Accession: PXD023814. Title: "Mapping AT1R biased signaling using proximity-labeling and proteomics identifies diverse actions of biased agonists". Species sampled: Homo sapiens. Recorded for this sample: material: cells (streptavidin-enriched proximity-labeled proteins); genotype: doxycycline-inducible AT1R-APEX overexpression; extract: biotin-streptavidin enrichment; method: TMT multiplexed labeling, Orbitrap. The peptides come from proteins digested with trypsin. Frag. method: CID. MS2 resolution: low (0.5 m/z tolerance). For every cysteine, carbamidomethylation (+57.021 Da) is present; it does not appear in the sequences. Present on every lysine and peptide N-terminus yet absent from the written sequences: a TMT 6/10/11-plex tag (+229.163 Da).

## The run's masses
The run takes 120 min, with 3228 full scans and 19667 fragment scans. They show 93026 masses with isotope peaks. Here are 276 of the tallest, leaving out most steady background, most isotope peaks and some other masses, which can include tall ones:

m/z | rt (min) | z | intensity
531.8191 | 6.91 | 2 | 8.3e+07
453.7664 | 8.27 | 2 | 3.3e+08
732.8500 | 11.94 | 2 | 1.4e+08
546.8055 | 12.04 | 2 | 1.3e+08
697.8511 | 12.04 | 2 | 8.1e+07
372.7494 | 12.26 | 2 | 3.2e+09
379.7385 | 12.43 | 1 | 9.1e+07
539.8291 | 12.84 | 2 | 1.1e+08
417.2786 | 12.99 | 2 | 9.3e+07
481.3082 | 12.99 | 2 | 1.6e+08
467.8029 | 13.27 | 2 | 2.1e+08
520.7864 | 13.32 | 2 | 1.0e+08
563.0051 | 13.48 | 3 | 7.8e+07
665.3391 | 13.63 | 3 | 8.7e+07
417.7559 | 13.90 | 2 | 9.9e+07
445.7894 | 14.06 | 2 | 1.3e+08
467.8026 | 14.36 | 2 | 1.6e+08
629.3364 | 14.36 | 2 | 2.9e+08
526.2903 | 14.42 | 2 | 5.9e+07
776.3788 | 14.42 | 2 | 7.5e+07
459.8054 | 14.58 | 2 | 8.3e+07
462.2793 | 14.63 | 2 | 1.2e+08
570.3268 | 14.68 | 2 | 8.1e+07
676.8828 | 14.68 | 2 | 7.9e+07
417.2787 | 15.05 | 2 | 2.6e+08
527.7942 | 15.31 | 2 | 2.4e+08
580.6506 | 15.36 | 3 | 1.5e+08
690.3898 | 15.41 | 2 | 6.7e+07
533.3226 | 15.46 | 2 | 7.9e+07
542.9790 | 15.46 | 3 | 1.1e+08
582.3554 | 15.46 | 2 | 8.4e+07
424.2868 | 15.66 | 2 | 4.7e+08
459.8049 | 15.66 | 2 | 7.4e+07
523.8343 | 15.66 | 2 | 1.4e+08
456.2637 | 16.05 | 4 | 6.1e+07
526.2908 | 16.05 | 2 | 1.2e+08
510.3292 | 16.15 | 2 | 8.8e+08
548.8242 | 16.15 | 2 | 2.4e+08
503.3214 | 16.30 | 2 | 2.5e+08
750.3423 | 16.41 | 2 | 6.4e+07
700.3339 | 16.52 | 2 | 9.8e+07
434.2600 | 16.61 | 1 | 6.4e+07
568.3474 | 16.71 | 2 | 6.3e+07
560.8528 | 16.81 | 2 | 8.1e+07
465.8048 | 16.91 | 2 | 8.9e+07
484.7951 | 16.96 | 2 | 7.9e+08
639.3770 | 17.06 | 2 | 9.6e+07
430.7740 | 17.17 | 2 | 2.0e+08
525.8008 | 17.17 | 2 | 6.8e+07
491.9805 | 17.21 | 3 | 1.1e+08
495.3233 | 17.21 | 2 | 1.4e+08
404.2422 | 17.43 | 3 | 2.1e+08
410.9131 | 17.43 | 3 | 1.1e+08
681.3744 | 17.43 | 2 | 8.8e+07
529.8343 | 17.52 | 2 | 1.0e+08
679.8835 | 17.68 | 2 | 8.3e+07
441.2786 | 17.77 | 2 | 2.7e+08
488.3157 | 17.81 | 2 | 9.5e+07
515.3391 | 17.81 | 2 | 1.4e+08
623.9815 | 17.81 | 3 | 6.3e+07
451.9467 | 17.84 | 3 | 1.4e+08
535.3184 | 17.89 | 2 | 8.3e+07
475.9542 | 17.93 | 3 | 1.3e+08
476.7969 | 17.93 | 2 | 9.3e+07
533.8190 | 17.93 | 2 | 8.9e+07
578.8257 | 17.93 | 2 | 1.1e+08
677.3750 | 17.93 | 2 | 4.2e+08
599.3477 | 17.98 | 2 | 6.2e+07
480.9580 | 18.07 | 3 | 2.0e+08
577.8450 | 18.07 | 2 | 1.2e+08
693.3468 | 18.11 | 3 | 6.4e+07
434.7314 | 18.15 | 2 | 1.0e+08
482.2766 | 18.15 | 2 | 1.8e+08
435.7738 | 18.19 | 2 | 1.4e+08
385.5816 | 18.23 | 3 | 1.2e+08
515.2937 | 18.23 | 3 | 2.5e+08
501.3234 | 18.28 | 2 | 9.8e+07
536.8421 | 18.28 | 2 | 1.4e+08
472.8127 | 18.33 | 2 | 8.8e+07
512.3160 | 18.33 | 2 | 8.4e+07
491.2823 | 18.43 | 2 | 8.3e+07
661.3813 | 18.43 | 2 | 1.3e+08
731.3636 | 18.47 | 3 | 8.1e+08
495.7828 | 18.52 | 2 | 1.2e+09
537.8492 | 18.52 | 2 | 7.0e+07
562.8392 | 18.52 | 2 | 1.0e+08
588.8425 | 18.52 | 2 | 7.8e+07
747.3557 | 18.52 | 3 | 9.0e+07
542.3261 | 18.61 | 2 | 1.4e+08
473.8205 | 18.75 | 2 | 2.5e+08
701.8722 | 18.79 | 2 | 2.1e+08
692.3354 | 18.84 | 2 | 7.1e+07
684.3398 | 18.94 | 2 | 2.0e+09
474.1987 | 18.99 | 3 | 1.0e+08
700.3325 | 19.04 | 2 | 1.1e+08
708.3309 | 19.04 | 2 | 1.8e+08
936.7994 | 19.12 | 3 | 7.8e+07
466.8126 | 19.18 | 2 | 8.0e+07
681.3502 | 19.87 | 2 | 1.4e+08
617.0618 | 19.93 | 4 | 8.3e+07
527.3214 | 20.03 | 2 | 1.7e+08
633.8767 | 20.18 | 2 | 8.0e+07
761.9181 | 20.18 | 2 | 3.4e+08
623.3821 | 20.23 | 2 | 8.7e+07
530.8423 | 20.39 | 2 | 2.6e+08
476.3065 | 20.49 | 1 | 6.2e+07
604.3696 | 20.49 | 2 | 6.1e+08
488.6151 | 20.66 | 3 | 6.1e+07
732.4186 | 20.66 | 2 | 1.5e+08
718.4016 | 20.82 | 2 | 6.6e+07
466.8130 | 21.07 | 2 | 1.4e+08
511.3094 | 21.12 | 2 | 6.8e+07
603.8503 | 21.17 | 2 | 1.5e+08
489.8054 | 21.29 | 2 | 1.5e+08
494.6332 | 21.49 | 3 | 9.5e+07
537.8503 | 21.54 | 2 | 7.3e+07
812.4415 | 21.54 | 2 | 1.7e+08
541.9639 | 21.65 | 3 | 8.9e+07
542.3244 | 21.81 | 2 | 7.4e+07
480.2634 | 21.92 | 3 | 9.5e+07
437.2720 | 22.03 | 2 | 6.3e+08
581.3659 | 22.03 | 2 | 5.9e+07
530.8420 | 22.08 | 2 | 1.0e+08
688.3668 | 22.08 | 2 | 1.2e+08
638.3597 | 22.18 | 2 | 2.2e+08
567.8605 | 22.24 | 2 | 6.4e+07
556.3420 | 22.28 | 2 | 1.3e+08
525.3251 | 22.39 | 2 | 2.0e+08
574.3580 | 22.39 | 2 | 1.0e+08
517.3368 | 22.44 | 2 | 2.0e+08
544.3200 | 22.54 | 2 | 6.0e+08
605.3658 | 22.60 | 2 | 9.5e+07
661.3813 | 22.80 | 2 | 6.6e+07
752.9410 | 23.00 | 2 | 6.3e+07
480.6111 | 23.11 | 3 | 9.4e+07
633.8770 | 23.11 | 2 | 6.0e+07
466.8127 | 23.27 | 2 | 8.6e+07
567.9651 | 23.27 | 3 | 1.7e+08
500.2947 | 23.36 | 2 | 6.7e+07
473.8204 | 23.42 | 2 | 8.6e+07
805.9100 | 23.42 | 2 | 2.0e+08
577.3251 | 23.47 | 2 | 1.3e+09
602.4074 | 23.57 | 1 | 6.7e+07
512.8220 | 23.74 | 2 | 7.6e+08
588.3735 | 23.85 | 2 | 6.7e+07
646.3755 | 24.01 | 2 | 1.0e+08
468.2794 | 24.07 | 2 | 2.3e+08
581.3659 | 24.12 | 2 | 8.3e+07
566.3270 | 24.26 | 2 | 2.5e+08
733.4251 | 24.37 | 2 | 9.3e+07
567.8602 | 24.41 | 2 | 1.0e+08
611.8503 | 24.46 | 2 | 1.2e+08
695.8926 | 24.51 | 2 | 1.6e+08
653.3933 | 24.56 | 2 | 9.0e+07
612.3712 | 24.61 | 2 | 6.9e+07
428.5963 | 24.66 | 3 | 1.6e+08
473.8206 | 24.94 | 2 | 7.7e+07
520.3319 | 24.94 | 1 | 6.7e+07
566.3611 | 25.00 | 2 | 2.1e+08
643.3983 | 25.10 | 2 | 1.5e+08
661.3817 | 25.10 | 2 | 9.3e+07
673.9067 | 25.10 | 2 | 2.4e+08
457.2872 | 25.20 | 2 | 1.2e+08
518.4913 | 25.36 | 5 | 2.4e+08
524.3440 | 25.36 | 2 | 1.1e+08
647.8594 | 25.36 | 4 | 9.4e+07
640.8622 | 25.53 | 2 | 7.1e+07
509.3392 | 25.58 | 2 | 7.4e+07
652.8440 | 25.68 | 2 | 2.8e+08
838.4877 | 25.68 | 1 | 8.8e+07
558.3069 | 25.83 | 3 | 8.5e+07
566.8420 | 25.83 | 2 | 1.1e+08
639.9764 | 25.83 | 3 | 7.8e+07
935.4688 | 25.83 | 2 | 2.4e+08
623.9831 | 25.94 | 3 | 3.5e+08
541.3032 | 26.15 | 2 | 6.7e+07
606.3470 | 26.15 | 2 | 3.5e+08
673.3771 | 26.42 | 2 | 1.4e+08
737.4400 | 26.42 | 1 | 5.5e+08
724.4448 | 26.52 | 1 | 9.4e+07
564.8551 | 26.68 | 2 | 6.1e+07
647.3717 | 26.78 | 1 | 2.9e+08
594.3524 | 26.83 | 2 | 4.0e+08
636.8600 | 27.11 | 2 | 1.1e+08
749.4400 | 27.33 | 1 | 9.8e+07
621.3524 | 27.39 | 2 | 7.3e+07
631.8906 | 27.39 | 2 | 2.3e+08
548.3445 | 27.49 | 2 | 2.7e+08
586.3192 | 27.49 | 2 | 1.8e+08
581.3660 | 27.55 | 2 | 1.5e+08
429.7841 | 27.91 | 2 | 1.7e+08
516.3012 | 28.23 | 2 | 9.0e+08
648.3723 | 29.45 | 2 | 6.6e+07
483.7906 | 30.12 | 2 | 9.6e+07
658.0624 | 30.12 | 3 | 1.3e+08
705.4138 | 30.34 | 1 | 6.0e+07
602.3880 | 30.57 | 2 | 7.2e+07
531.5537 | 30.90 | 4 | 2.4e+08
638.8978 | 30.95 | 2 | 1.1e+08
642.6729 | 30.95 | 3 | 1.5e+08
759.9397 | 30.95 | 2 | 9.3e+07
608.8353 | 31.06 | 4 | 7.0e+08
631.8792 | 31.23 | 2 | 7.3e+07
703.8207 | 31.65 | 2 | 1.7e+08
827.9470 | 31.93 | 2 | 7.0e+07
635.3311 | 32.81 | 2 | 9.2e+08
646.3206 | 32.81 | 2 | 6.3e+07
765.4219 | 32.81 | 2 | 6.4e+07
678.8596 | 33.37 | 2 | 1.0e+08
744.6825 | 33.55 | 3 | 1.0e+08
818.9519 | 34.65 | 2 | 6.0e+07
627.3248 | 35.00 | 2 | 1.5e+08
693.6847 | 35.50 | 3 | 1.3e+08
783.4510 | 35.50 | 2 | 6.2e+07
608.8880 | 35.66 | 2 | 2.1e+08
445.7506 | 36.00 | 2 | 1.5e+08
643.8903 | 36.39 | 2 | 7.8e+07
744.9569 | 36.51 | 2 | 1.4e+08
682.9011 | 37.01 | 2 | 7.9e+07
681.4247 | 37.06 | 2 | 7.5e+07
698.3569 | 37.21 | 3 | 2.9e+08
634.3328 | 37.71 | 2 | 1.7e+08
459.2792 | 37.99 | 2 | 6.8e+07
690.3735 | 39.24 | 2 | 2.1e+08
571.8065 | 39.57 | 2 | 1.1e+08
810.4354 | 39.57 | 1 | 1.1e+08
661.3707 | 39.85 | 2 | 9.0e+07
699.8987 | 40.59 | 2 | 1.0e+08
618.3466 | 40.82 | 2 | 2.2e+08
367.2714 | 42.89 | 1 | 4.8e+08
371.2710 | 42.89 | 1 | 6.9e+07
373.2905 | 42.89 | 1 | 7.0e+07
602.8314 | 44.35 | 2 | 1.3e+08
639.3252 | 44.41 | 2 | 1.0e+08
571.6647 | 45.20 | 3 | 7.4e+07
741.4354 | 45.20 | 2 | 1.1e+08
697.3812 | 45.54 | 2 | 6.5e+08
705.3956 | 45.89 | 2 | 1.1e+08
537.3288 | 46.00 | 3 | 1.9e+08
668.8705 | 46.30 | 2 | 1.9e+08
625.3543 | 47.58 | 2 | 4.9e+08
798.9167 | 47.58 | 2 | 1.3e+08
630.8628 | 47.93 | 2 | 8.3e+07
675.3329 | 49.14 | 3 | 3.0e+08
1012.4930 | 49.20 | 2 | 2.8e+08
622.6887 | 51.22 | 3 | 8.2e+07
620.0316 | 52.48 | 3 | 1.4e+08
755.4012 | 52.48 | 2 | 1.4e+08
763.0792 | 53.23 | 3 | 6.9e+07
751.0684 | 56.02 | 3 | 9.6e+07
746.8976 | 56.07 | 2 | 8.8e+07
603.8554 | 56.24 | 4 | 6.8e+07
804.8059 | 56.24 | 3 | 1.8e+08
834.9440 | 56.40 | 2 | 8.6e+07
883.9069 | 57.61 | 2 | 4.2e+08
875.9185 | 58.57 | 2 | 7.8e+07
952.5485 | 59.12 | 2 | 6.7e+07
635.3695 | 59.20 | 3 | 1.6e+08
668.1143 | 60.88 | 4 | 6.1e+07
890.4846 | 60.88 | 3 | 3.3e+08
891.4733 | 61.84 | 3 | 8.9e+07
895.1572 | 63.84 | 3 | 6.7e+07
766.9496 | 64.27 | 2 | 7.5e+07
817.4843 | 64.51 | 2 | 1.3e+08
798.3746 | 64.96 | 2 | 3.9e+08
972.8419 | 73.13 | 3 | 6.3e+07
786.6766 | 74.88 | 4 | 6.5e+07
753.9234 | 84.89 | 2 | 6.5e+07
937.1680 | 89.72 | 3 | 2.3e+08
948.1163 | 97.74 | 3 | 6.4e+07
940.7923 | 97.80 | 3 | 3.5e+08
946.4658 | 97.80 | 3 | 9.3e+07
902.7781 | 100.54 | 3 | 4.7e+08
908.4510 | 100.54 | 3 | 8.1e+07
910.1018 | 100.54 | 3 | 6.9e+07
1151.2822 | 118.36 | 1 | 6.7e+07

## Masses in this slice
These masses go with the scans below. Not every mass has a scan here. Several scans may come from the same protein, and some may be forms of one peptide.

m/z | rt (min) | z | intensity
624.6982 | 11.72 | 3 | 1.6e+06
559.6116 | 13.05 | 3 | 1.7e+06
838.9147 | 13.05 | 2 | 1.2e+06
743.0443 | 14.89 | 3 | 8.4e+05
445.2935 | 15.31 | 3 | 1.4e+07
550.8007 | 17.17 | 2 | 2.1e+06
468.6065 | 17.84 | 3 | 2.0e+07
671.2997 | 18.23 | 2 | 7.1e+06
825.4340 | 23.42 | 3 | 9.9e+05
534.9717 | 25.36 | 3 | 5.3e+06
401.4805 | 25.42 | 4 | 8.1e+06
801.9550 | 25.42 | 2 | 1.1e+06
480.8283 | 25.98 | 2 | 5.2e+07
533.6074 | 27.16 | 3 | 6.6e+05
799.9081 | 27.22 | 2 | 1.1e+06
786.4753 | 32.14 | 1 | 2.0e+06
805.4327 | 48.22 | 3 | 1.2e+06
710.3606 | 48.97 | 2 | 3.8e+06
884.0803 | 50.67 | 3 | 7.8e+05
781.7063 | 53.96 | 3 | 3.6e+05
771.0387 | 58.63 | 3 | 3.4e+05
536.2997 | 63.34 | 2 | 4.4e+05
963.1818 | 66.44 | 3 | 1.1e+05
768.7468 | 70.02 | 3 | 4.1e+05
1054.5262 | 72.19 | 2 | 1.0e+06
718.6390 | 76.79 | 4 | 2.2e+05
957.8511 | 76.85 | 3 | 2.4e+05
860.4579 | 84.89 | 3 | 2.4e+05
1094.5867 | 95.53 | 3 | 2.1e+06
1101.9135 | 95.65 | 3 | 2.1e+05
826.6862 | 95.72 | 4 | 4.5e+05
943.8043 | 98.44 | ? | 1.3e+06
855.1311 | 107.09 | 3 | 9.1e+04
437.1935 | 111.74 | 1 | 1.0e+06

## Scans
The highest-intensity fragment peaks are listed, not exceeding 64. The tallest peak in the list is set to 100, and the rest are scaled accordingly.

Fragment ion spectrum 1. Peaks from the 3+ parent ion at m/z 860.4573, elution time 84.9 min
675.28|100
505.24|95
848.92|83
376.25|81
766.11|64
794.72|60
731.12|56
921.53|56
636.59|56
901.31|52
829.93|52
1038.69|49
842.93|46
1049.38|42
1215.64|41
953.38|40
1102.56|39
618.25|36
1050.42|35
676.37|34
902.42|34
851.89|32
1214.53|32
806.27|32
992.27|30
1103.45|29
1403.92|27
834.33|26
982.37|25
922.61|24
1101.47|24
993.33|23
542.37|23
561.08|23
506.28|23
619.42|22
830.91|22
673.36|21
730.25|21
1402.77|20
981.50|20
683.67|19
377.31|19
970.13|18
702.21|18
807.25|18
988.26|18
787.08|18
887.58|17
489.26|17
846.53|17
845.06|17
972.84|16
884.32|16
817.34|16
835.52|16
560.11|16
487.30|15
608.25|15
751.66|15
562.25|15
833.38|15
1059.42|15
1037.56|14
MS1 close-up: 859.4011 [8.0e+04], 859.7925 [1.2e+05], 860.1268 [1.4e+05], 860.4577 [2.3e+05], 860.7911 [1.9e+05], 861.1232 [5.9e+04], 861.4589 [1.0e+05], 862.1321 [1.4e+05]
Peak labels: 376.25 = y1 +K; 505.24 = y2 +E; 675.28 = y4 +GL; 806.27 = y5 +M; 921.53 = y6 +D; 992.27 = y7 +A; 1049.38 = y8 +G; 683.67 = y12++; 561.08 = b3 +DSE; 731.12 = b5 +GL; 901.31 = b7 +GI; 988.26 = b8 +S; 1101.47 = b9 +I; 1214.53 = b10 +I; 636.59 = b11++ +G; 1402.77 = b12 +M; 702.21 = b12++; 730.25 = b13++ +G; 766.11 = b14++ +A; 794.72 = b15++ +G; 829.93 = b16++ +A; 953.38 = b18++ +DM; 1102.56 = b21++ +GLE; 618.25 = y3 or b4; 887.58 = b17++ or y16-H2O++; 981.50 = y18++ or b19++; 377.31 = y1 iso1; 506.28 = y2 iso1; 676.37 = y4 iso1; 807.25 = y5 iso1; 902.42 = b7 iso1; 922.61 = y6 iso1; 993.33 = y7 iso1; 1050.42 = y8 iso1
Suggested sequence: DSEGLGISIIGMGAGADMGLEK
Est. probability: 99%
Alternative assignments: none

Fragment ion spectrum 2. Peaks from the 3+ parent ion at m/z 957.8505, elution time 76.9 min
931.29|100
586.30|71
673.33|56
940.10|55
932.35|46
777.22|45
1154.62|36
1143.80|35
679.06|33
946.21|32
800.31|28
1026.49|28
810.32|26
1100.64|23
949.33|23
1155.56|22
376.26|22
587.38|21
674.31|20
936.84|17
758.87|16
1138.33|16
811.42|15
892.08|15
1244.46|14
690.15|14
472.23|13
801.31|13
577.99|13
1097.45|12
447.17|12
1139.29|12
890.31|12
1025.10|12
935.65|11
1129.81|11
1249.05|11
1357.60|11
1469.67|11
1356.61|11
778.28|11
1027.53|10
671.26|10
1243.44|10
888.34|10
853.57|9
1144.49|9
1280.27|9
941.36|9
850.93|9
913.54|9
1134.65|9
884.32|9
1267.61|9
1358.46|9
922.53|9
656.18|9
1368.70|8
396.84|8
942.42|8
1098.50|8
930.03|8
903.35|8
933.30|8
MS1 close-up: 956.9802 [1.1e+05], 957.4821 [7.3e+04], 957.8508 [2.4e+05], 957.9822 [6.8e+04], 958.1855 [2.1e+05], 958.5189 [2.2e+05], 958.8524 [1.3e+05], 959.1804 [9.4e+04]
Peak labels: 376.26 = y1 +K; 586.30 = y3 +PL; 673.33 = y4 +S; 810.32 = y5 +H; 1026.49 = y7 +SE; 1154.62 = y9 +GA; 577.99 = y9++; 1267.61 = y10 +L; 1368.70 = y11 +T; 758.87 = y12++ +F; 922.53 = y15++ +SQL; 777.22 = y19+++; 472.23 = b2 +LE; 671.26 = b4 +AQ; 800.31 = b5 +E; 931.29 = b6 +M; 1243.44 = b9 +PSQ; 1356.61 = b10 +L; 679.06 = b10++; 888.34 = b14++; 1143.80 = b19++; 1249.05 = b21++ +PL; 1134.65 = b19-H2O++; 903.35 = a6; 1097.45 = y8 or b8-H2O; 587.38 = y3 iso1; 674.31 = y4 iso1; 801.31 = b5 iso1; 811.42 = y5 iso1; 932.35 = b6 iso1; 1027.53 = y7 iso1; 1155.56 = y9 iso1; 1357.60 = b10 iso1
Suggested sequence: LEAQEMPSQLFTLGASEHSPLK
Est. probability: 99%
Alternative assignments: none

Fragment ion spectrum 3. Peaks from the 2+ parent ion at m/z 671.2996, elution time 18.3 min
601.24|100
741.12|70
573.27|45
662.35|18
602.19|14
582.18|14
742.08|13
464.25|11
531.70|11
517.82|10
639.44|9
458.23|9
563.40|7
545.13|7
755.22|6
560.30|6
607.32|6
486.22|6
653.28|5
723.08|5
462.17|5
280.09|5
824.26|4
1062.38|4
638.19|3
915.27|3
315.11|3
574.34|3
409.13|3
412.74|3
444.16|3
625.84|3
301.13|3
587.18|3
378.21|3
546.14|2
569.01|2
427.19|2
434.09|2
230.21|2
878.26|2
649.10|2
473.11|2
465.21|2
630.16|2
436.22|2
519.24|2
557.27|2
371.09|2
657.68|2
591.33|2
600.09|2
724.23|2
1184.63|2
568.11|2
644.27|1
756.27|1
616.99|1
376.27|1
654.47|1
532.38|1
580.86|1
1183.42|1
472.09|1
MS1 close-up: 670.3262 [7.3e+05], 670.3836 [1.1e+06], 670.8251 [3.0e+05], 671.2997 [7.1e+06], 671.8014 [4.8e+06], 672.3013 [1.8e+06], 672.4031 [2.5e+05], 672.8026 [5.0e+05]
Peak labels: 280.09 = y2 +TC; 427.19 = y3 +F; 587.18 = y4 +C; 741.12 = y6 +PG; 878.26 = y7 +H; 301.13 = b1 +A; 464.25 = b2 +Y; 601.24 = b3 +H; 755.22 = b5 +PG; 915.27 = b6 +C; 458.23 = b6++; 1062.38 = b7 +F; 531.70 = b7++; 582.18 = b8++ +T; 409.13 = y3-H2O; 569.01 = y4-H2O; 723.08 = y6-H2O; 573.27 = a3; 662.35 = p-H2O++; 465.21 = b2 iso1; 602.19 = b3 iso1; 724.23 = y6-H2O iso1; 742.08 = y6 iso1; 756.27 = b5 iso1
Suggested sequence: AYHPGCFTC
Est. probability: 99%
Alternative assignments: none

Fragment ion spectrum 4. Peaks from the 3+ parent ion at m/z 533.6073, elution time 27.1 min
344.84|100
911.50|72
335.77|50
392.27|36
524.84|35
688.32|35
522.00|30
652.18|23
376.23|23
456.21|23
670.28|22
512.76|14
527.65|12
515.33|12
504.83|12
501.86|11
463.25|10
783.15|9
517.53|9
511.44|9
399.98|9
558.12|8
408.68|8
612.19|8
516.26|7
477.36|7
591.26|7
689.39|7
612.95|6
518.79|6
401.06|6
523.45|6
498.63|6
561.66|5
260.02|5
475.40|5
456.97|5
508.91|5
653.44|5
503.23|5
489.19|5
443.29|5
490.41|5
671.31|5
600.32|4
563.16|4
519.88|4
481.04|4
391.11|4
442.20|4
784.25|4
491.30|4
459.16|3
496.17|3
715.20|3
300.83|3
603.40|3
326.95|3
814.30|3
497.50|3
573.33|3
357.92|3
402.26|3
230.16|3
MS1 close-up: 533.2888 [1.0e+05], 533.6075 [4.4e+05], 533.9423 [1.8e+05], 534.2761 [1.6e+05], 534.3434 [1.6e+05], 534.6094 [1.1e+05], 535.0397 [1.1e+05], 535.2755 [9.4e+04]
Peak labels: 376.23 = y1 +K; 591.26 = y4 +GGT; 688.32 = y5 +P; 344.84 = y5++; 408.68 = y6++ +Q; 652.18 = b3 +DCF; 783.15 = b4 +M; 392.27 = b4++; 911.50 = b5 +Q; 456.21 = b5++; 504.83 = b6++ +P; 459.16 = y2-H2O; 670.28 = y5-H2O; 335.77 = y5-H2O++; 527.65 = p-H2O+++; 671.31 = y5-H2O iso1; 689.39 = y5 iso1; 784.25 = b4 iso1
Suggested sequence: DCFMQPGGTK
Est. probability: 99%
Alternative assignments: none

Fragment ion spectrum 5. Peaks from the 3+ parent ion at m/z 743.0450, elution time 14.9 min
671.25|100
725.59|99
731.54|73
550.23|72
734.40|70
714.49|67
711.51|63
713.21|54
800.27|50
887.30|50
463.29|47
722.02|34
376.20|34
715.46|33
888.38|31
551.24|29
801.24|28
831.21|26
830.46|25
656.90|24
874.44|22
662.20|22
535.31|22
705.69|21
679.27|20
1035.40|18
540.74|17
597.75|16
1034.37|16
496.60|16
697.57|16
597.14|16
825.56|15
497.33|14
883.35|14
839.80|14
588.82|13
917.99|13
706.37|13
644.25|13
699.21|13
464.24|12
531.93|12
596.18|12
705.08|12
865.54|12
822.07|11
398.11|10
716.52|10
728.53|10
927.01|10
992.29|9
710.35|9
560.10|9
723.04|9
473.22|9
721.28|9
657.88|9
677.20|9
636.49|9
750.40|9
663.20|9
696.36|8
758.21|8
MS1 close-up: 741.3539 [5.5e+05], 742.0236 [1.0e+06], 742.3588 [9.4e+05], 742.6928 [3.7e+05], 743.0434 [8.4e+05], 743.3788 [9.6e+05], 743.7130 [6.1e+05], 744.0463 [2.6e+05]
Peak labels: 376.20 = y1 +K; 463.29 = y2 +S; 550.23 = y3 +S; 713.21 = y4 +Y; 800.27 = y5 +S; 887.30 = y6 +S; 1034.37 = y7 +F; 398.11 = b2 +PA; 535.31 = b3 +H; 750.40 = b5 +SQ; 992.29 = b7 +NQ; 597.14 = b9++ +SN; 671.25 = b10++ +F; 714.49 = b11++ +S; 464.24 = y2 iso1; 551.24 = y3 iso1; 801.24 = y5 iso1; 888.38 = y6 iso1
Suggested sequence: PAHSQNQSNFSSYSSK
Est. probability: 99%
Alternative assignments: none

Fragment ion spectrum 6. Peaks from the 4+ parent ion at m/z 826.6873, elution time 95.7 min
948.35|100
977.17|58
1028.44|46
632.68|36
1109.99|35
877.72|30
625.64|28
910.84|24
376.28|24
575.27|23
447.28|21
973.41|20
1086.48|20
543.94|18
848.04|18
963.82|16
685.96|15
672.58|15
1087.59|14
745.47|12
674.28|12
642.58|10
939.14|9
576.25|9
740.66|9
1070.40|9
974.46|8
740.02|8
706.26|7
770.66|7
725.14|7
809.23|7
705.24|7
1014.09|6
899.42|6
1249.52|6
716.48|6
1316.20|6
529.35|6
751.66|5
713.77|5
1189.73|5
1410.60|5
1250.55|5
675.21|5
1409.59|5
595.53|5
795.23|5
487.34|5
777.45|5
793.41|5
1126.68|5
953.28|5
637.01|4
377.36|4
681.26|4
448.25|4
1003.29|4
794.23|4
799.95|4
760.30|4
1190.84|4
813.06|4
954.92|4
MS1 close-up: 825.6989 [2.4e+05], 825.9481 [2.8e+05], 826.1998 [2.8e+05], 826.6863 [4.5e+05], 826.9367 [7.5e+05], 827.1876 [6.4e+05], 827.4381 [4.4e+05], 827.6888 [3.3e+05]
Peak labels: 376.28 = y1 +K; 447.28 = y2 +A; 575.27 = y3 +Q; 674.28 = y4 +V; 745.47 = y5 +A; 899.42 = y15++; 948.35 = y16++ +P; 1028.44 = y17++ +C; 1109.99 = y18++ +Y; 529.35 = b3 +EGI; 642.58 = b4 +L; 973.41 = b7 +SDE; 1086.48 = b8 +I; 543.94 = b8++; 1249.52 = b9 +Y; 1409.59 = b10 +C; 877.72 = b13++ +PPE[Cation:Na]; 963.82 = b15++ +TA; 1070.40 = b17++ +VL; 1126.68 = b18++ +L; 939.14 = y16-H2O++; 954.92 = b15-H2O++; 377.36 = y1 iso1; 448.25 = y2 iso1; 576.25 = y3 iso1; 675.21 = y4 iso1; 974.46 = b7 iso1; 1087.59 = b8 iso1; 1250.55 = b9 iso1; 1410.60 = b10 iso1
Suggested sequence: EGILSDEIYCPPETAVLLGSYAVQAK with a sodium ion in place of a proton (+21.982 Da) (unlocalised)
Est. probability: 90%
Alternative assignments: none

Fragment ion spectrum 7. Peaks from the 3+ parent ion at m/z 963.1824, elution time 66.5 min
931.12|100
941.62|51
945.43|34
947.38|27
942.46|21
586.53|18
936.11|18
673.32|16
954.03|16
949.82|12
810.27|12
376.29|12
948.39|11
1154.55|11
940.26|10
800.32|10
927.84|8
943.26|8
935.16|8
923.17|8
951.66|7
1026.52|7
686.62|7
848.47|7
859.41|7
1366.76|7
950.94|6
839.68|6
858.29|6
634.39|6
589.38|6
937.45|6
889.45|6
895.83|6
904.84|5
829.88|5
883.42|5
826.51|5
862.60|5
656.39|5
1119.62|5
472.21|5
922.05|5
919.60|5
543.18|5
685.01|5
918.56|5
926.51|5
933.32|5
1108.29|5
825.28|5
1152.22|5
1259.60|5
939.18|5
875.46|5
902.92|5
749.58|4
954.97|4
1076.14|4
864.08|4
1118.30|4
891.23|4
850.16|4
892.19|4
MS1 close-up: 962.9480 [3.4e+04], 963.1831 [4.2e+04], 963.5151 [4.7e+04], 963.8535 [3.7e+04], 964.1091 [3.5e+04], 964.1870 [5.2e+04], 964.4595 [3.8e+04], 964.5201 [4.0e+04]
Compared with scan 2, the neutral mass is about 16.00 Da heavier. The peaks in common include that scan's b5, y1, y4, y7 and y9. Moved by the same mass: scan 2's b6 to 947.38, b9 to 1259.60.
Peak labels: 376.29 = y1 +K; 673.32 = y4 +SPL; 1026.52 = y7 +SEH; 1154.55 = y9 +GA; 685.01 = y11++ +TL; 543.18 = b3 +LEA; 800.32 = b5 +QE; 947.38 = b6 +M[Oxidation]; 1259.60 = b9 +PSQ; 931.12 = b15++; 586.53 = y14+++ or y3; 948.39 = b6 iso1
Suggested sequence: LEAQEM[Oxidation]PSQLFTLGASEHSPLK
Est. probability: 99%
Alternative assignments: none

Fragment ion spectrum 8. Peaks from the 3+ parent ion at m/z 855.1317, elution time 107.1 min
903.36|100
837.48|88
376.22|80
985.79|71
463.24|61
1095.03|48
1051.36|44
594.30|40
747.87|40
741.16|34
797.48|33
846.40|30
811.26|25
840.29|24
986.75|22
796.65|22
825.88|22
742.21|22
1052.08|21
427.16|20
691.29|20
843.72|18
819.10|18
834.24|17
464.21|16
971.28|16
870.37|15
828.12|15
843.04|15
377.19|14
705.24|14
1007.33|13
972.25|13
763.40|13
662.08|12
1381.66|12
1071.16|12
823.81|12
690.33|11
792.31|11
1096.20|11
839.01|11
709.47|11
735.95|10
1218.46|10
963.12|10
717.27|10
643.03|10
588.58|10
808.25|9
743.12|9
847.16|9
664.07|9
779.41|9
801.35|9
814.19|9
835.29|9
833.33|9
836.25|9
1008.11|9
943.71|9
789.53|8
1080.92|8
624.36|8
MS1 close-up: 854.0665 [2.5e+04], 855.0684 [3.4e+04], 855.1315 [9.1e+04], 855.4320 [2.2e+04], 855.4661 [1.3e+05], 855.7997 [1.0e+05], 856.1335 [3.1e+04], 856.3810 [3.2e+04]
Peak labels: 376.22 = y1 +K; 463.24 = y2 +S; 594.30 = y3 +M; 870.37 = y5 +EF; 779.41 = y11++; 843.72 = y12++ +E; 691.29 = b10++; 747.87 = b11++ +I; 985.79 = b15++; 1051.36 = b16++ +M; 1095.03 = b17++ +S; 377.19 = y1 iso1
Suggested sequence: YAVVSEEPIYIVTEFMSK
Est. probability: 99%
Alternative assignments: none

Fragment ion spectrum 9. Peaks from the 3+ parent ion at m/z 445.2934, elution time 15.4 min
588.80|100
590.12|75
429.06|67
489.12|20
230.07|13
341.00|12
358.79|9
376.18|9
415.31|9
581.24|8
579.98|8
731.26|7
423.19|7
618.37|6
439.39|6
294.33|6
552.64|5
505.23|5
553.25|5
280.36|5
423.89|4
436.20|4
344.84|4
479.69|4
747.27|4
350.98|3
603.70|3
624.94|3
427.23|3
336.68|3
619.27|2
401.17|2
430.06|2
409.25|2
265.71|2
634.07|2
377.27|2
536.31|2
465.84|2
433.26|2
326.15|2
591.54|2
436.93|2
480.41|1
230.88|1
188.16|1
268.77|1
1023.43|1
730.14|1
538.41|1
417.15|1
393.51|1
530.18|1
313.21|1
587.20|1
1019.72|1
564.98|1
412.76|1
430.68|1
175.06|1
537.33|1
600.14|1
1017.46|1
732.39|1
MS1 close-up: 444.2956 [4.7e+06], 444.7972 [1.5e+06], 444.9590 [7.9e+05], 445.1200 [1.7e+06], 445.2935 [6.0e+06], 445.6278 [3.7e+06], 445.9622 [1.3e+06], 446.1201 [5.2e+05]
Peak labels: 376.18 = y1 +K; 489.12 = y2 +I; 358.79 = y4++ +QV; 415.31 = y5++ +I; 505.23 = b2 +FQ; 618.37 = b3 +I; 423.19 = b5++ +QV; 619.27 = b3 iso1
Suggested sequence: FQIQVIK
Est. probability: 90%
Alternative assignments: none

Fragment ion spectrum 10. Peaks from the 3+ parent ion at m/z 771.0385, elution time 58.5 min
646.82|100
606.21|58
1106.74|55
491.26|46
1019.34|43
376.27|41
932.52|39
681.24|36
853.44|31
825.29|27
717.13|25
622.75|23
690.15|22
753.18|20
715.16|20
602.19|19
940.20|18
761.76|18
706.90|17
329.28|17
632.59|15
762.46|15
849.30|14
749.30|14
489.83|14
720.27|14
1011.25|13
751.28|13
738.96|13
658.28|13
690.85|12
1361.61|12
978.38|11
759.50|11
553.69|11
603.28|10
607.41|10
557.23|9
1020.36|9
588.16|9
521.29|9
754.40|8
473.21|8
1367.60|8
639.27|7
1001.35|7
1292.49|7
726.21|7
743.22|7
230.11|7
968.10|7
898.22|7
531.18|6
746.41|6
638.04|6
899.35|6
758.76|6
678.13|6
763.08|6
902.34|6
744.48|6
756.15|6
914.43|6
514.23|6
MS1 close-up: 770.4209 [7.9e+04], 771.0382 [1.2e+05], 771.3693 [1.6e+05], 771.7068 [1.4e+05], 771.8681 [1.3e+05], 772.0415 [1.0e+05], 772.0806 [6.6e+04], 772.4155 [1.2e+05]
Peak labels: 376.27 = y1 +K; 491.26 = y2 +D; 606.21 = y3 +D; 932.52 = y5 +YY; 1019.34 = y6 +S; 329.28 = b1 +V; 557.23 = b3 +PM; 720.27 = b4 +Y; 849.30 = b5 +E; 978.38 = b6 +E; 489.83 = b6++; 1106.74 = b7 +Q; 553.69 = b7++; 1292.49 = b8 +W; 646.82 = b8++; 690.15 = b9++ +S; 853.44 = b11++ +YY; 473.21 = y2-H2O; 751.28 = y4-H2O; 914.43 = y5-H2O; 1001.35 = y6-H2O; 658.28 = y8-H2O++; 638.04 = b8-H2O++; 1361.61 = b9-H2O; 681.24 = b9-H2O++; 763.08 = b10-H2O++; 607.41 = y3 iso1; 1020.36 = y6 iso1
Suggested sequence: VPMYEEQWSYYDDK
Est. probability: 99%
Alternative assignments: none

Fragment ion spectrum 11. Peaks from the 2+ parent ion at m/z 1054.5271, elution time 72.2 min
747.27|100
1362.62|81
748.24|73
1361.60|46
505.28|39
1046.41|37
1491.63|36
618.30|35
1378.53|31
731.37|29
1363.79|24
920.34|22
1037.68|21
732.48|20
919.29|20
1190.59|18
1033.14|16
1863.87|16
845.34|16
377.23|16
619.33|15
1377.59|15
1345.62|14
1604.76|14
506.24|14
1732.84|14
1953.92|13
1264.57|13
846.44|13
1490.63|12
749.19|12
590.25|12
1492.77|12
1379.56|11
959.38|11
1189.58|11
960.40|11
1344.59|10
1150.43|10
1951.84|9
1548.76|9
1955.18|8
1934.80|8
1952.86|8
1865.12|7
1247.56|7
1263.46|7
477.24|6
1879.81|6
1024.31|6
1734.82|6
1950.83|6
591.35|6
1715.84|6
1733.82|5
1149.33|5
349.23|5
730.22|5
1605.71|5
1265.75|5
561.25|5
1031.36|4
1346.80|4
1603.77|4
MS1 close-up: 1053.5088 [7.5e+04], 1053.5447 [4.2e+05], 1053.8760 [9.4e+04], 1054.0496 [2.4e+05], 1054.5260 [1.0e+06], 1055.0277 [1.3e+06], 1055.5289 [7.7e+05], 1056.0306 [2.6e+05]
Peak labels: 561.25 = y4; 747.27 = y5 +W; 919.29 = y7 +GD; 1149.33 = y9 +TE; 1263.46 = y10 +N; 1377.59 = y11 +N; 1490.63 = y12 +I; 1603.77 = y13 +I; 377.23 = b1 +F; 505.28 = b2 +Q; 618.30 = b3 +I; 731.37 = b4 +I; 845.34 = b5 +N; 959.38 = b6 +N; 1189.58 = b8 +TE; 1361.60 = b10 +GD; 1733.82 = b12 +WW; 730.22 = y5-NH3; 1031.36 = y8-NH3; 1344.59 = b10-NH3; 1715.84 = b12-H2O; 349.23 = a1; 477.24 = a2; 590.25 = a3; 1046.41 = p-NH3++; 506.24 = b2 iso1; 619.33 = b3 iso1; 1734.82 = b12 iso1
Suggested sequence: FQIINNTEGDWWEAR
Est. probability: 99%
Alternative assignments: none

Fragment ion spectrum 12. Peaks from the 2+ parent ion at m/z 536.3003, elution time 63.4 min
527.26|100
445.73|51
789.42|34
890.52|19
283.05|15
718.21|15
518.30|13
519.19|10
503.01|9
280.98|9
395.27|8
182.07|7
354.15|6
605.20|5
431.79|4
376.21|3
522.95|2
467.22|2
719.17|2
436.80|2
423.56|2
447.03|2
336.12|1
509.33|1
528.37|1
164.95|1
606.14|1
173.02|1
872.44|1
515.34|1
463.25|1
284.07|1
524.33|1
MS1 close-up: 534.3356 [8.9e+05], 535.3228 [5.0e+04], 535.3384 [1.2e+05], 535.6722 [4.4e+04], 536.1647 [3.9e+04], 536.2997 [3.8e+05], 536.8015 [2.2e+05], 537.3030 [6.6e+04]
Peak labels: 182.07 = y1 +Y; 283.05 = y2 +T; 354.15 = y3 +A; 467.22 = y4 +I; 605.20 = b3 +DLF; 718.21 = b4 +I; 789.42 = b5 +A; 890.52 = b6 +T; 872.44 = b6-H2O; 527.26 = p-H2O++; 606.14 = b3 iso1; 719.17 = b4 iso1
Suggested sequence: DLFIATY
Est. probability: 98%
Alternative assignments: none

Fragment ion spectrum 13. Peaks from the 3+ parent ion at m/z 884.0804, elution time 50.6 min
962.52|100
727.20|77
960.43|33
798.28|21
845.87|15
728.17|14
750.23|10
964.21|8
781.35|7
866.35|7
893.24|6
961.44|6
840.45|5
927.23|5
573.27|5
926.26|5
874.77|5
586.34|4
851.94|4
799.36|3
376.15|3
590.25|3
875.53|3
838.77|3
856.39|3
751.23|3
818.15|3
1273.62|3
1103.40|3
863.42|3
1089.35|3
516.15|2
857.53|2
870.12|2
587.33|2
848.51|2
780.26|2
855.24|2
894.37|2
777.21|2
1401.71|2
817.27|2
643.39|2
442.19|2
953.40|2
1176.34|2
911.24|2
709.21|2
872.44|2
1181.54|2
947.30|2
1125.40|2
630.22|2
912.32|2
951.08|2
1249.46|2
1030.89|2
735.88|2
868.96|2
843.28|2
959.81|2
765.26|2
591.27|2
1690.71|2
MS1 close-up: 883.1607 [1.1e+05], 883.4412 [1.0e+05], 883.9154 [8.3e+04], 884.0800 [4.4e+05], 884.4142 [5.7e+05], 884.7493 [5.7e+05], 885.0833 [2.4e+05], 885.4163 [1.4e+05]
Peak labels: 516.15 = y4; 630.22 = y6 +GG; 727.20 = y7 +P; 798.28 = y8 +A; 926.26 = y9 +Q; 1089.35 = y10 +Y; 1249.46 = y11 +C; 1690.71 = y15; 845.87 = y15++; 590.25 = b3 +VNF; 750.23 = b4 +C; 960.43 = b6 +PL; 1273.62 = b9 +PSE; 1401.71 = b10 +Q; 962.52 = b14++; 780.26 = y8-H2O; 728.17 = y7 iso1; 751.23 = b4 iso1; 799.36 = y8 iso1; 961.44 = b6 iso1
Suggested sequence: VNFCPLPSEQCYQAPGGPEDR
Est. probability: 99%
Alternative assignments: none

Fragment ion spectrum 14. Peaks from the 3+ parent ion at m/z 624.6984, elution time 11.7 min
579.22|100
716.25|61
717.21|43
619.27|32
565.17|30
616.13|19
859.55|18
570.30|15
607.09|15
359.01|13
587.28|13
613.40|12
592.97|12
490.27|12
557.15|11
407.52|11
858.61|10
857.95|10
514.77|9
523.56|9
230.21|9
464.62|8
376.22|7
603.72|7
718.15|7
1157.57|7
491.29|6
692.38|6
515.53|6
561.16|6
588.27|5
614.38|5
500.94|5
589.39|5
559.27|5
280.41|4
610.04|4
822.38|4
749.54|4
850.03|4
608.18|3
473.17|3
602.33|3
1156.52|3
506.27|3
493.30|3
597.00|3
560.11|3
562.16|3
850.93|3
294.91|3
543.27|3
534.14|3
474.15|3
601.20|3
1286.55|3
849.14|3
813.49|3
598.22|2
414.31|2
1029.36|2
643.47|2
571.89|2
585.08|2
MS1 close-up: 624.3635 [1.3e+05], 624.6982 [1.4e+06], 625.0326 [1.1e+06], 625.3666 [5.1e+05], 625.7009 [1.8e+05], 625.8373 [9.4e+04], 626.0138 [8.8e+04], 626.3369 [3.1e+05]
Peak labels: 376.22 = y1 +K; 490.27 = y2 +N; 619.27 = y3 +E; 716.25 = y4 +P; 643.47 = y9++; 587.28 = b1 +K; 813.49 = b3 +PE; 407.52 = b3++; 514.77 = b5++ +NT; 1156.52 = b6 +Q; 579.22 = b6++; 601.20 = y3-H2O; 602.33 = y3-NH3; 559.27 = a1; 570.30 = b6-NH3++ or b6-H2O++; 588.27 = b1 iso1
Suggested sequence: KPENTQPENK
Est. probability: 99%
Alternative assignments: none

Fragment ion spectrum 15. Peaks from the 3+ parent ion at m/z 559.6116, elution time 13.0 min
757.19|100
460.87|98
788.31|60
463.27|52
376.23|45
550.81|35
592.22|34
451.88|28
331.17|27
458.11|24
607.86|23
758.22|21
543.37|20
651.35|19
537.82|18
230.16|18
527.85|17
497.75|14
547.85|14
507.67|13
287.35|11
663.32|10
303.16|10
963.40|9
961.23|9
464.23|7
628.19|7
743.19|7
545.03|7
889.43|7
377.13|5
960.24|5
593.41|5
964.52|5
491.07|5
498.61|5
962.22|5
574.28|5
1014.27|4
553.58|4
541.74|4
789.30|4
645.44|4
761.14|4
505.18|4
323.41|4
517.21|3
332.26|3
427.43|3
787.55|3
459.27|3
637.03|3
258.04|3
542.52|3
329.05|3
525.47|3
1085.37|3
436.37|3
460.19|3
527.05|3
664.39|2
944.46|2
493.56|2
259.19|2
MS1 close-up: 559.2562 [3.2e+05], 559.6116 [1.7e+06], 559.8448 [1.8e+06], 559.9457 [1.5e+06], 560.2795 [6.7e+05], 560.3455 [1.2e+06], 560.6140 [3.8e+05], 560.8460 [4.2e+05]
Peak labels: 376.23 = y1 +K; 463.27 = y2 +S; 592.22 = y3 +E; 663.32 = y4 +A; 460.87 = y6++ +PC; 628.19 = b4; 757.19 = b5 +E; 507.67 = b7++ +PC; 1085.37 = b8 +A; 543.37 = b8++; 607.86 = b9++ +E; 651.35 = b10++ +S; 574.28 = y3-H2O; 451.88 = y6-H2O++; 377.13 = y1 iso1; 464.23 = y2 iso1; 593.41 = y3 iso1; 664.39 = y4 iso1; 758.22 = b5 iso1
Suggested sequence: DGPEEPCAESK
Est. probability: 99%
Alternative assignments: none

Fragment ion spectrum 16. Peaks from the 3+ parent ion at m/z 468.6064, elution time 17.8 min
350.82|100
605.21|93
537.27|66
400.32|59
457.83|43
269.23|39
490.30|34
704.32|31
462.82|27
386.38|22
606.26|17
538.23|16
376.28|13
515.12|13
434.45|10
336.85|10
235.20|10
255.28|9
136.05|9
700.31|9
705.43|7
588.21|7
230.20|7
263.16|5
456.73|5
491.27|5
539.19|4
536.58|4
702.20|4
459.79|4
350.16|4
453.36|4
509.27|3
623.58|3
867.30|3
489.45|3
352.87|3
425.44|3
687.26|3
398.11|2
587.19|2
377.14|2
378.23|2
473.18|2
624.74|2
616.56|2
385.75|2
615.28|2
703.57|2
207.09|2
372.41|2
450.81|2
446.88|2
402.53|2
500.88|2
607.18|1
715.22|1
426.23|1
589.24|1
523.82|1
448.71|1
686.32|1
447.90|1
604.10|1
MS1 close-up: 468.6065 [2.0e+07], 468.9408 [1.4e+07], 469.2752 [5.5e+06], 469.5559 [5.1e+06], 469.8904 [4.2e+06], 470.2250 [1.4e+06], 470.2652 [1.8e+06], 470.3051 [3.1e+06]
Peak labels: 376.28 = y1 +K; 490.30 = y2 +N; 605.21 = y3 +D; 704.32 = y4 +V; 352.87 = y4++; 867.30 = y5 +Y; 434.45 = y5++; 537.27 = b3 +GLH; 269.23 = b3++; 700.31 = b4 +Y; 350.82 = b4++; 400.32 = b5++ +V; 457.83 = b6++ +D; 515.12 = b7++ +N; 587.19 = y3-H2O; 509.27 = a3; 462.82 = p-H2O+++; 136.05 = immonium Y; 377.14 = y1 iso1; 491.27 = y2 iso1; 538.23 = b3 iso1; 606.26 = y3 iso1; 705.43 = y4 iso1
Suggested sequence: GLHYVDNK
Est. probability: 99%
Alternative assignments: none

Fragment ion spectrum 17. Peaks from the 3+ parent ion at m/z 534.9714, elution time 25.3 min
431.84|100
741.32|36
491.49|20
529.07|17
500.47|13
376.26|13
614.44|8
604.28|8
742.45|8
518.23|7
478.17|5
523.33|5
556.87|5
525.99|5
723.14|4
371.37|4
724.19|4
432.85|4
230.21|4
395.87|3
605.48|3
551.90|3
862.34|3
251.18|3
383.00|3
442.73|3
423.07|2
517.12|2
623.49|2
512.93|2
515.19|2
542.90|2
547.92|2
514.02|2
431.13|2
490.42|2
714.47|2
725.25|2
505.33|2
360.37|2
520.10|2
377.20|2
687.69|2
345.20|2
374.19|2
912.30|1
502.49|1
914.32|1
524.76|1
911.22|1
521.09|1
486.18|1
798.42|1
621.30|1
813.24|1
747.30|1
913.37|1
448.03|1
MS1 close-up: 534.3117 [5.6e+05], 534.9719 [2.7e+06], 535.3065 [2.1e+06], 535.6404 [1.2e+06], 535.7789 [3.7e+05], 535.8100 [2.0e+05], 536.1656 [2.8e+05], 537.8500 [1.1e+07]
Peak labels: 376.26 = y1 +K; 604.28 = y3 +LD; 741.32 = y4 +H; 478.17 = y6++ +VD; 551.90 = y7++ +F; 251.18 = b2++ +RD; 747.30 = b4 +FV; 862.34 = b5 +D; 431.84 = b5++; 500.47 = b6++ +H; 556.87 = b7++ +L; 614.44 = b8++ +D; 491.49 = b6-H2O++ or b6-NH3++; 529.07 = p-H2O+++; 377.20 = y1 iso1; 605.48 = y3 iso1; 742.45 = y4 iso1
Suggested sequence: RDFVDHLDK
Est. probability: 99%
Alternative assignments: none

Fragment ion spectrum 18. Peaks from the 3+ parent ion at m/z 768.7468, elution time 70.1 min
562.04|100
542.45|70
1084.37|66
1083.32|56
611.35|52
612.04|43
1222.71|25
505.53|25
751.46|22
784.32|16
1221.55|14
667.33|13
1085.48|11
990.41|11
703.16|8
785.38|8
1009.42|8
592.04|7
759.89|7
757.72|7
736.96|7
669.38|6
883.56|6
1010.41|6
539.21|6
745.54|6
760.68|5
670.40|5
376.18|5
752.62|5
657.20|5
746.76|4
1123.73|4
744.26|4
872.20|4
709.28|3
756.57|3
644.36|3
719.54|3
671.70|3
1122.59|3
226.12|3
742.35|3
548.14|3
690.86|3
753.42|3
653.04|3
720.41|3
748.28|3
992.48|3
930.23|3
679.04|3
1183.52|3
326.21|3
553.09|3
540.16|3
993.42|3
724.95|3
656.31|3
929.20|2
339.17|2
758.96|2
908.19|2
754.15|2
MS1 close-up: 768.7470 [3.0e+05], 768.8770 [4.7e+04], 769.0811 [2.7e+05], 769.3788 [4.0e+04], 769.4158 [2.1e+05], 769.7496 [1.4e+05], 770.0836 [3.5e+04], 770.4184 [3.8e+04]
Peak labels: 657.20 = y6; 744.26 = y7 +S; 872.20 = y9 +GA; 929.20 = y10 +G; 1083.32 = y12 +PG; 542.45 = y12++; 669.38 = b4; 784.32 = b5 +D; 1009.42 = b7 +PQ; 1122.59 = b8 +L; 1221.55 = b9 +V; 611.35 = b9++; 990.41 = b18++; 703.16 = y15-H2O++; 539.21 = b3-NH3; 992.48 = b7-NH3; 540.16 = b3-NH3 iso1; 785.38 = b5 iso1
Suggested sequence: NVLLDPQLVPGGGASEMAVAH
Est. probability: 99%
Alternative assignments: none

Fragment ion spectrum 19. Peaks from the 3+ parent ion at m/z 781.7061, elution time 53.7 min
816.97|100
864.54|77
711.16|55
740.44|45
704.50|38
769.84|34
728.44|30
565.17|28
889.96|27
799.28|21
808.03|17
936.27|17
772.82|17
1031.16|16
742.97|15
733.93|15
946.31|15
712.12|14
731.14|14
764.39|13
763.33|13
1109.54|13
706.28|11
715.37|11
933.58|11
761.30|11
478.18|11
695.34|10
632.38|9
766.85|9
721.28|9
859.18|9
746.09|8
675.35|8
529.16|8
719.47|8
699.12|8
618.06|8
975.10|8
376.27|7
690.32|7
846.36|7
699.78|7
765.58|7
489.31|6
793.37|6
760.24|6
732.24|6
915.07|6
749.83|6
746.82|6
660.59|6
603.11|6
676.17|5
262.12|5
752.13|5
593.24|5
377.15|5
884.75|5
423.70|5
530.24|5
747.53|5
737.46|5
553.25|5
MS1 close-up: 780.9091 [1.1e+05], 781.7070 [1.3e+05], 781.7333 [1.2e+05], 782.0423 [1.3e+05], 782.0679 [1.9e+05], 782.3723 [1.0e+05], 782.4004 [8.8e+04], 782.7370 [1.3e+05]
Peak labels: 262.12 = y2 +SR; 478.18 = y4 +TD; 565.17 = y5 +S; 728.44 = y6 +Y; 859.18 = y7 +M; 946.31 = y8 +S; 1109.54 = y9 +Y; 740.44 = y13++; 593.24 = b3 +LSY; 706.28 = b4 +L; 793.37 = b5 +S; 864.54 = b6 +A; 553.25 = b9++ +PGS; 618.06 = b10++ +E; 742.97 = b12++ +YS; 889.96 = b14++ +MY; 766.85 = y14-H2O++; 690.32 = b11-H2O++; 733.93 = b12-H2O++; 799.28 = b13-H2O++; 975.10 = b16-H2O++; 933.58 = b15++ or a7
Suggested sequence: LSYLSAPGSEYSMYSTDSR
Est. probability: 99%
Alternative assignments: none

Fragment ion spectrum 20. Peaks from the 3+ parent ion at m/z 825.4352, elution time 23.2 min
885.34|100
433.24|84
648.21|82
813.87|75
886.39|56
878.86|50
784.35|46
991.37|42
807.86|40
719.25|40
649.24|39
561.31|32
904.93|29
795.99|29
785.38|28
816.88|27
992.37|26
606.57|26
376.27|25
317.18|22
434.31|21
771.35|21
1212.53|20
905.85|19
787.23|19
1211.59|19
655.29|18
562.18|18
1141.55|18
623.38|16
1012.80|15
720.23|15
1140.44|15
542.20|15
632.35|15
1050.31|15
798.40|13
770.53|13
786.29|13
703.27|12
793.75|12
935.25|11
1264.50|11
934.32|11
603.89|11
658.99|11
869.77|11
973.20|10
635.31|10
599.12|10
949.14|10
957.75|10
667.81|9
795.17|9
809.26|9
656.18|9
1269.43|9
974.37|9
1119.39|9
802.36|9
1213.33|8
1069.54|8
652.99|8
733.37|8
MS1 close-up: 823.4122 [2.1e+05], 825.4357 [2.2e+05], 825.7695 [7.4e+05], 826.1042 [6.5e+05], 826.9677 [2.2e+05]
Peak labels: 376.27 = y1 +K; 433.24 = y2 +G; 561.31 = y3 +Q; 648.21 = y4 +S; 719.25 = y5 +A; 934.32 = y7 +NT; 991.37 = y8 +G; 1119.39 = y9 +Q; 603.89 = y10++ +S; 632.35 = y11++ +G; 667.81 = y12++ +A; 703.27 = y13++ +A; 317.18 = b1 +S; 542.20 = b4 +PGA; 655.29 = b5 +L; 784.35 = b6 +E; 885.34 = b7 +T; 1069.54 = b9 +PS; 1140.44 = b10 +A; 1211.59 = b11 +A; 606.57 = b11++; 878.86 = b17++; 1050.31 = b21++; 802.36 = y6-H2O; 733.37 = b14-H2O++; 904.93 = b18-H2O++; 434.31 = y2 iso1; 649.24 = y4 iso1; 656.18 = b5 iso1; 720.23 = y5 iso1; 785.38 = b6 iso1; 886.39 = b7 iso1; 992.37 = y8 iso1
Suggested sequence: SPGALETPSAAGSQGNTASQGK
Est. probability: 99%
Alternative assignments: none

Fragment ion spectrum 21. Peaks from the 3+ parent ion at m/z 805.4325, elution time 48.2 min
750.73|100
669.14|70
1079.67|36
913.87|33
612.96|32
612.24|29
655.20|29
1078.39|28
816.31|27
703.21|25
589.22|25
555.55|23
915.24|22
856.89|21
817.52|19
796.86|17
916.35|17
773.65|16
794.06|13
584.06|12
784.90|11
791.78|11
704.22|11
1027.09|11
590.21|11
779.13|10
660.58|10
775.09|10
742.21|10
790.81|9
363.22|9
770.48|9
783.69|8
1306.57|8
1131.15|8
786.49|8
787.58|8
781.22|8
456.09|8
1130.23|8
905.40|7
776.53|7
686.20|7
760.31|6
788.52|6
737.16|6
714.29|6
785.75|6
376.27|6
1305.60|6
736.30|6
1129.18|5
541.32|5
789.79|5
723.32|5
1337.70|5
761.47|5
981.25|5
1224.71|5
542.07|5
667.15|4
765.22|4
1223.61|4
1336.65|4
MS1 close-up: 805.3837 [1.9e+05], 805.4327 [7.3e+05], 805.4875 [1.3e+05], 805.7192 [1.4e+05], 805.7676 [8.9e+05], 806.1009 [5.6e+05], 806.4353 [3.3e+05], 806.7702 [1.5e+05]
Peak labels: 363.22 = y3 +MGR; 589.22 = y5 +PE; 703.21 = y6 +N; 816.31 = y7 +I; 915.24 = y8 +V; 1078.39 = y9 +Y; 1305.60 = y12 +GGI; 555.55 = b8++; 584.06 = b9++ +G; 1223.61 = b10 +G; 1336.65 = b11 +I; 669.14 = b11++; 750.73 = b12++ +Y; 856.89 = b14++ +VI; 913.87 = b15++ +N; 790.81 = b13-H2O++; 612.24 = b3 or b10++; 590.21 = y5 iso1; 704.22 = y6 iso1
Suggested sequence: ERPALNAQGGIYVINPEMGR
Est. probability: 99%
Alternative assignments: none

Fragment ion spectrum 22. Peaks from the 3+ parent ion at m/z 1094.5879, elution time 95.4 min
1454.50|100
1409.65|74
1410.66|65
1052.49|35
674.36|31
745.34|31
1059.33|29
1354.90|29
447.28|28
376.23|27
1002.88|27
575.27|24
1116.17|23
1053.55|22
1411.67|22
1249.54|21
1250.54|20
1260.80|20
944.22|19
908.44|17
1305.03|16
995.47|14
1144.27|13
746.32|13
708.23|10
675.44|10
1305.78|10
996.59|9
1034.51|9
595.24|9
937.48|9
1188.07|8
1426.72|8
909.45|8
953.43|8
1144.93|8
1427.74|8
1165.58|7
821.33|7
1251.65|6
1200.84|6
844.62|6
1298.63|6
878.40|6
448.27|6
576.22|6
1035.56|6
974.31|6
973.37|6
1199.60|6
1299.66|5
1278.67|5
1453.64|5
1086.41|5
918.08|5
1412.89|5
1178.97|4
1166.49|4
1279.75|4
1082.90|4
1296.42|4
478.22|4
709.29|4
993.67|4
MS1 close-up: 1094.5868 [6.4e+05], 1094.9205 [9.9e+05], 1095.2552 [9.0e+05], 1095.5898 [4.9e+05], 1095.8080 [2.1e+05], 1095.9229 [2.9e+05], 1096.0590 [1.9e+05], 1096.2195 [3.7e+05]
Compared with scan 6, the neutral mass is about 21.98 Da lighter. Shared peaks include scan 6's b8, b9, b10, y1, y2, y3, y4 and y5. Shifted by that mass, divided by the ion's charge: that scan's b17++ to 1059.33, y16++ to 937.48.
Peak labels: 376.23 = y1 +K; 447.28 = y2 +A; 575.27 = y3 +Q; 674.36 = y4 +V; 745.34 = y5 +A; 908.44 = y6 +Y; 995.47 = y7 +S; 1052.49 = y8 +G; 1165.58 = y9 +L; 1278.67 = y10 +L; 937.48 = y16++; 973.37 = b7; 1086.41 = b8 +I; 1249.54 = b9 +Y; 1409.65 = b10 +C; 953.43 = b15++; 1002.88 = b16++ +V; 1059.33 = b17++ +L; 1144.27 = b19++ +LG; 1188.07 = b20++ +S; 1305.03 = b22++ +YA; 1034.51 = y8-H2O; 448.27 = y2 iso1; 576.22 = y3 iso1; 675.44 = y4 iso1; 746.32 = y5 iso1; 909.45 = y6 iso1; 996.59 = y7 iso1; 1053.55 = y8 iso1; 1166.49 = y9 iso1; 1250.54 = b9 iso1; 1279.75 = y10 iso1; 1410.66 = b10 iso1
Suggested sequence: EGILSDEIYCPPETAVLLGSYAVQAK
Est. probability: 99%
Alternative assignments: none

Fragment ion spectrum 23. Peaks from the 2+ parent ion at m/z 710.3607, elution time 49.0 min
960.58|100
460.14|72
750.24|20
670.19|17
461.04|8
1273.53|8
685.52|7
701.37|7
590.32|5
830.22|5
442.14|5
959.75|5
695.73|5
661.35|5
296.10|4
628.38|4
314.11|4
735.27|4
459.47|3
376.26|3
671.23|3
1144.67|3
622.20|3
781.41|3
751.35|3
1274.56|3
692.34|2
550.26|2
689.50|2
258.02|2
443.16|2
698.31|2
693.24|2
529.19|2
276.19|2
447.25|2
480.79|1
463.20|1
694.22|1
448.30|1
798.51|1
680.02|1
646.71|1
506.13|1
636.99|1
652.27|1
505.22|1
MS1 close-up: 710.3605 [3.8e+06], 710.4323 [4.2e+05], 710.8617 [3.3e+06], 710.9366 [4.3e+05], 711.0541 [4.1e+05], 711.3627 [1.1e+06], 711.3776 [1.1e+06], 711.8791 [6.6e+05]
Relative to scan 13, this peptide measures about 1230.51 Da lighter. The peaks in common include scan 13's b3, b4, b6 and b9. Moved by the same mass: scan 13's y15 to 460.14 (y4 here).
Peak labels: 460.14 = y4; 670.19 = y6 +PL; 590.32 = b3 +VNF; 750.24 = b4 +C; 960.58 = b6 +PL; 1144.67 = b8 +PS; 1273.53 = b9 +E; 258.02 = y2-H2O; 442.14 = y4-H2O; 701.37 = p-H2O++; 461.04 = y4 iso1; 671.23 = y6 iso1; 751.35 = b4 iso1; 1274.56 = b9 iso1
Suggested sequence: VNFCPLPSEQ
Est. probability: 99%
Alternative assignments: none

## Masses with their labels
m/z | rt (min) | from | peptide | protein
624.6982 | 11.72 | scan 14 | KPENTQPENK | CEP97
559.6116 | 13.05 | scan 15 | DGPEEPCAESK | PPP1R9A
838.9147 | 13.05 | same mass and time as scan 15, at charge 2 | DGPEEPCAESK | PPP1R9A
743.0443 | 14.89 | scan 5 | PAHSQNQSNFSSYSSK | TJP1
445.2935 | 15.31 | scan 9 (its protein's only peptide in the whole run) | FQIQVIK | SPTBN4 (rests on one peptide)
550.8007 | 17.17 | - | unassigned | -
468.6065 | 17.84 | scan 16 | GLHYVDNK | EZR
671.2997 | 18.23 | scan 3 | AYHPGCFTC | TRIP6
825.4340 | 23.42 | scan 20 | SPGALETPSAAGSQGNTASQGK | PALM2AKAP2
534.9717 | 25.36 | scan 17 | RDFVDHLDK | ARRB2
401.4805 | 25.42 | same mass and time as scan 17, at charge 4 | RDFVDHLDK | ARRB2
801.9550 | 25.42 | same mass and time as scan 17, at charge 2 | RDFVDHLDK | ARRB2
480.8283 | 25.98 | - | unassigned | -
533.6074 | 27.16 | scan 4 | DCFMQPGGTK | ZCCHC17
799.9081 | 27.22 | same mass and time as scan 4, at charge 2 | DCFMQPGGTK | ZCCHC17
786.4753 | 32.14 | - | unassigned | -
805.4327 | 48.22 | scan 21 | ERPALNAQGGIYVINPEMGR | MFAP3
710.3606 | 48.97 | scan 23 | VNFCPLPSEQ | TRIP6
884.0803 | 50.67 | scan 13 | VNFCPLPSEQCYQAPGGPEDR | TRIP6
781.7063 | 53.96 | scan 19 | LSYLSAPGSEYSMYSTDSR | TJP1
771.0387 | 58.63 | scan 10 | VPMYEEQWSYYDDK | TJP1
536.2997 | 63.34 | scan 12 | DLFIATY | ARRB2
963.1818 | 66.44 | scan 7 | LEAQEM[Oxidation]PSQLFTLGASEHSPLK | NECTIN2
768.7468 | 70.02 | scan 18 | NVLLDPQLVPGGGASEMAVAH | CCT3
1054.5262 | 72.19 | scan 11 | FQIINNTEGDWWEAR | YES1
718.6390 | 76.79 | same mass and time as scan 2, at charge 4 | LEAQEMPSQLFTLGASEHSPLK | NECTIN2
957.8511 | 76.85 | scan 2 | LEAQEMPSQLFTLGASEHSPLK | NECTIN2
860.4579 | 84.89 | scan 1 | DSEGLGISIIGMGAGADMGLEK | PPP1R9B
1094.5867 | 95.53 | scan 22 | EGILSDEIYCPPETAVLLGSYAVQAK | EZR
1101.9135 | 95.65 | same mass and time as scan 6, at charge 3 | EGILSDEIYCPPETAVLLGSYAVQAK plus a sodium ion in place of a proton (+21.982 Da), site not determined | EZR
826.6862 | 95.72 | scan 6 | EGILSDEIYCPPETAVLLGSYAVQAK, carrying a sodium ion in place of a proton (+21.982 Da) at an undetermined site | EZR
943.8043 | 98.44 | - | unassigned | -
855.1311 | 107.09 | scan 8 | YAVVSEEPIYIVTEFMSK | YES1
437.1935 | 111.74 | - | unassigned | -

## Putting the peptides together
- Scans 3, 13 and 23: 3 peptides of Thyroid receptor-interacting protein 6 (TRIP6, Q15654). These scans cover residues 44-64 and 357-365 of its 476 residues.
- Scans 5, 10 and 19: 3 peptides of Tight junction protein 1 (TJP1, Q07157). These scans cover residues 820-838, 1084-1097 and 1386-1401 of its 1748 residues.
- Scans 6, 16 and 22: 2 peptides of Ezrin (EZR, P15311). These scans cover residues 46-53 and 108-133 of its 586 residues.
- Scans 8 and 11: 2 peptides of Tyrosine-protein kinase Yes (YES1, P07947). These scans cover residues 118-132 and 336-353 of its 543 residues.
- Scans 12 and 17: 2 peptides of Beta-arrestin-2 (ARRB2, P32121). These scans cover residues 26-34 and 79-85 of its 409 residues.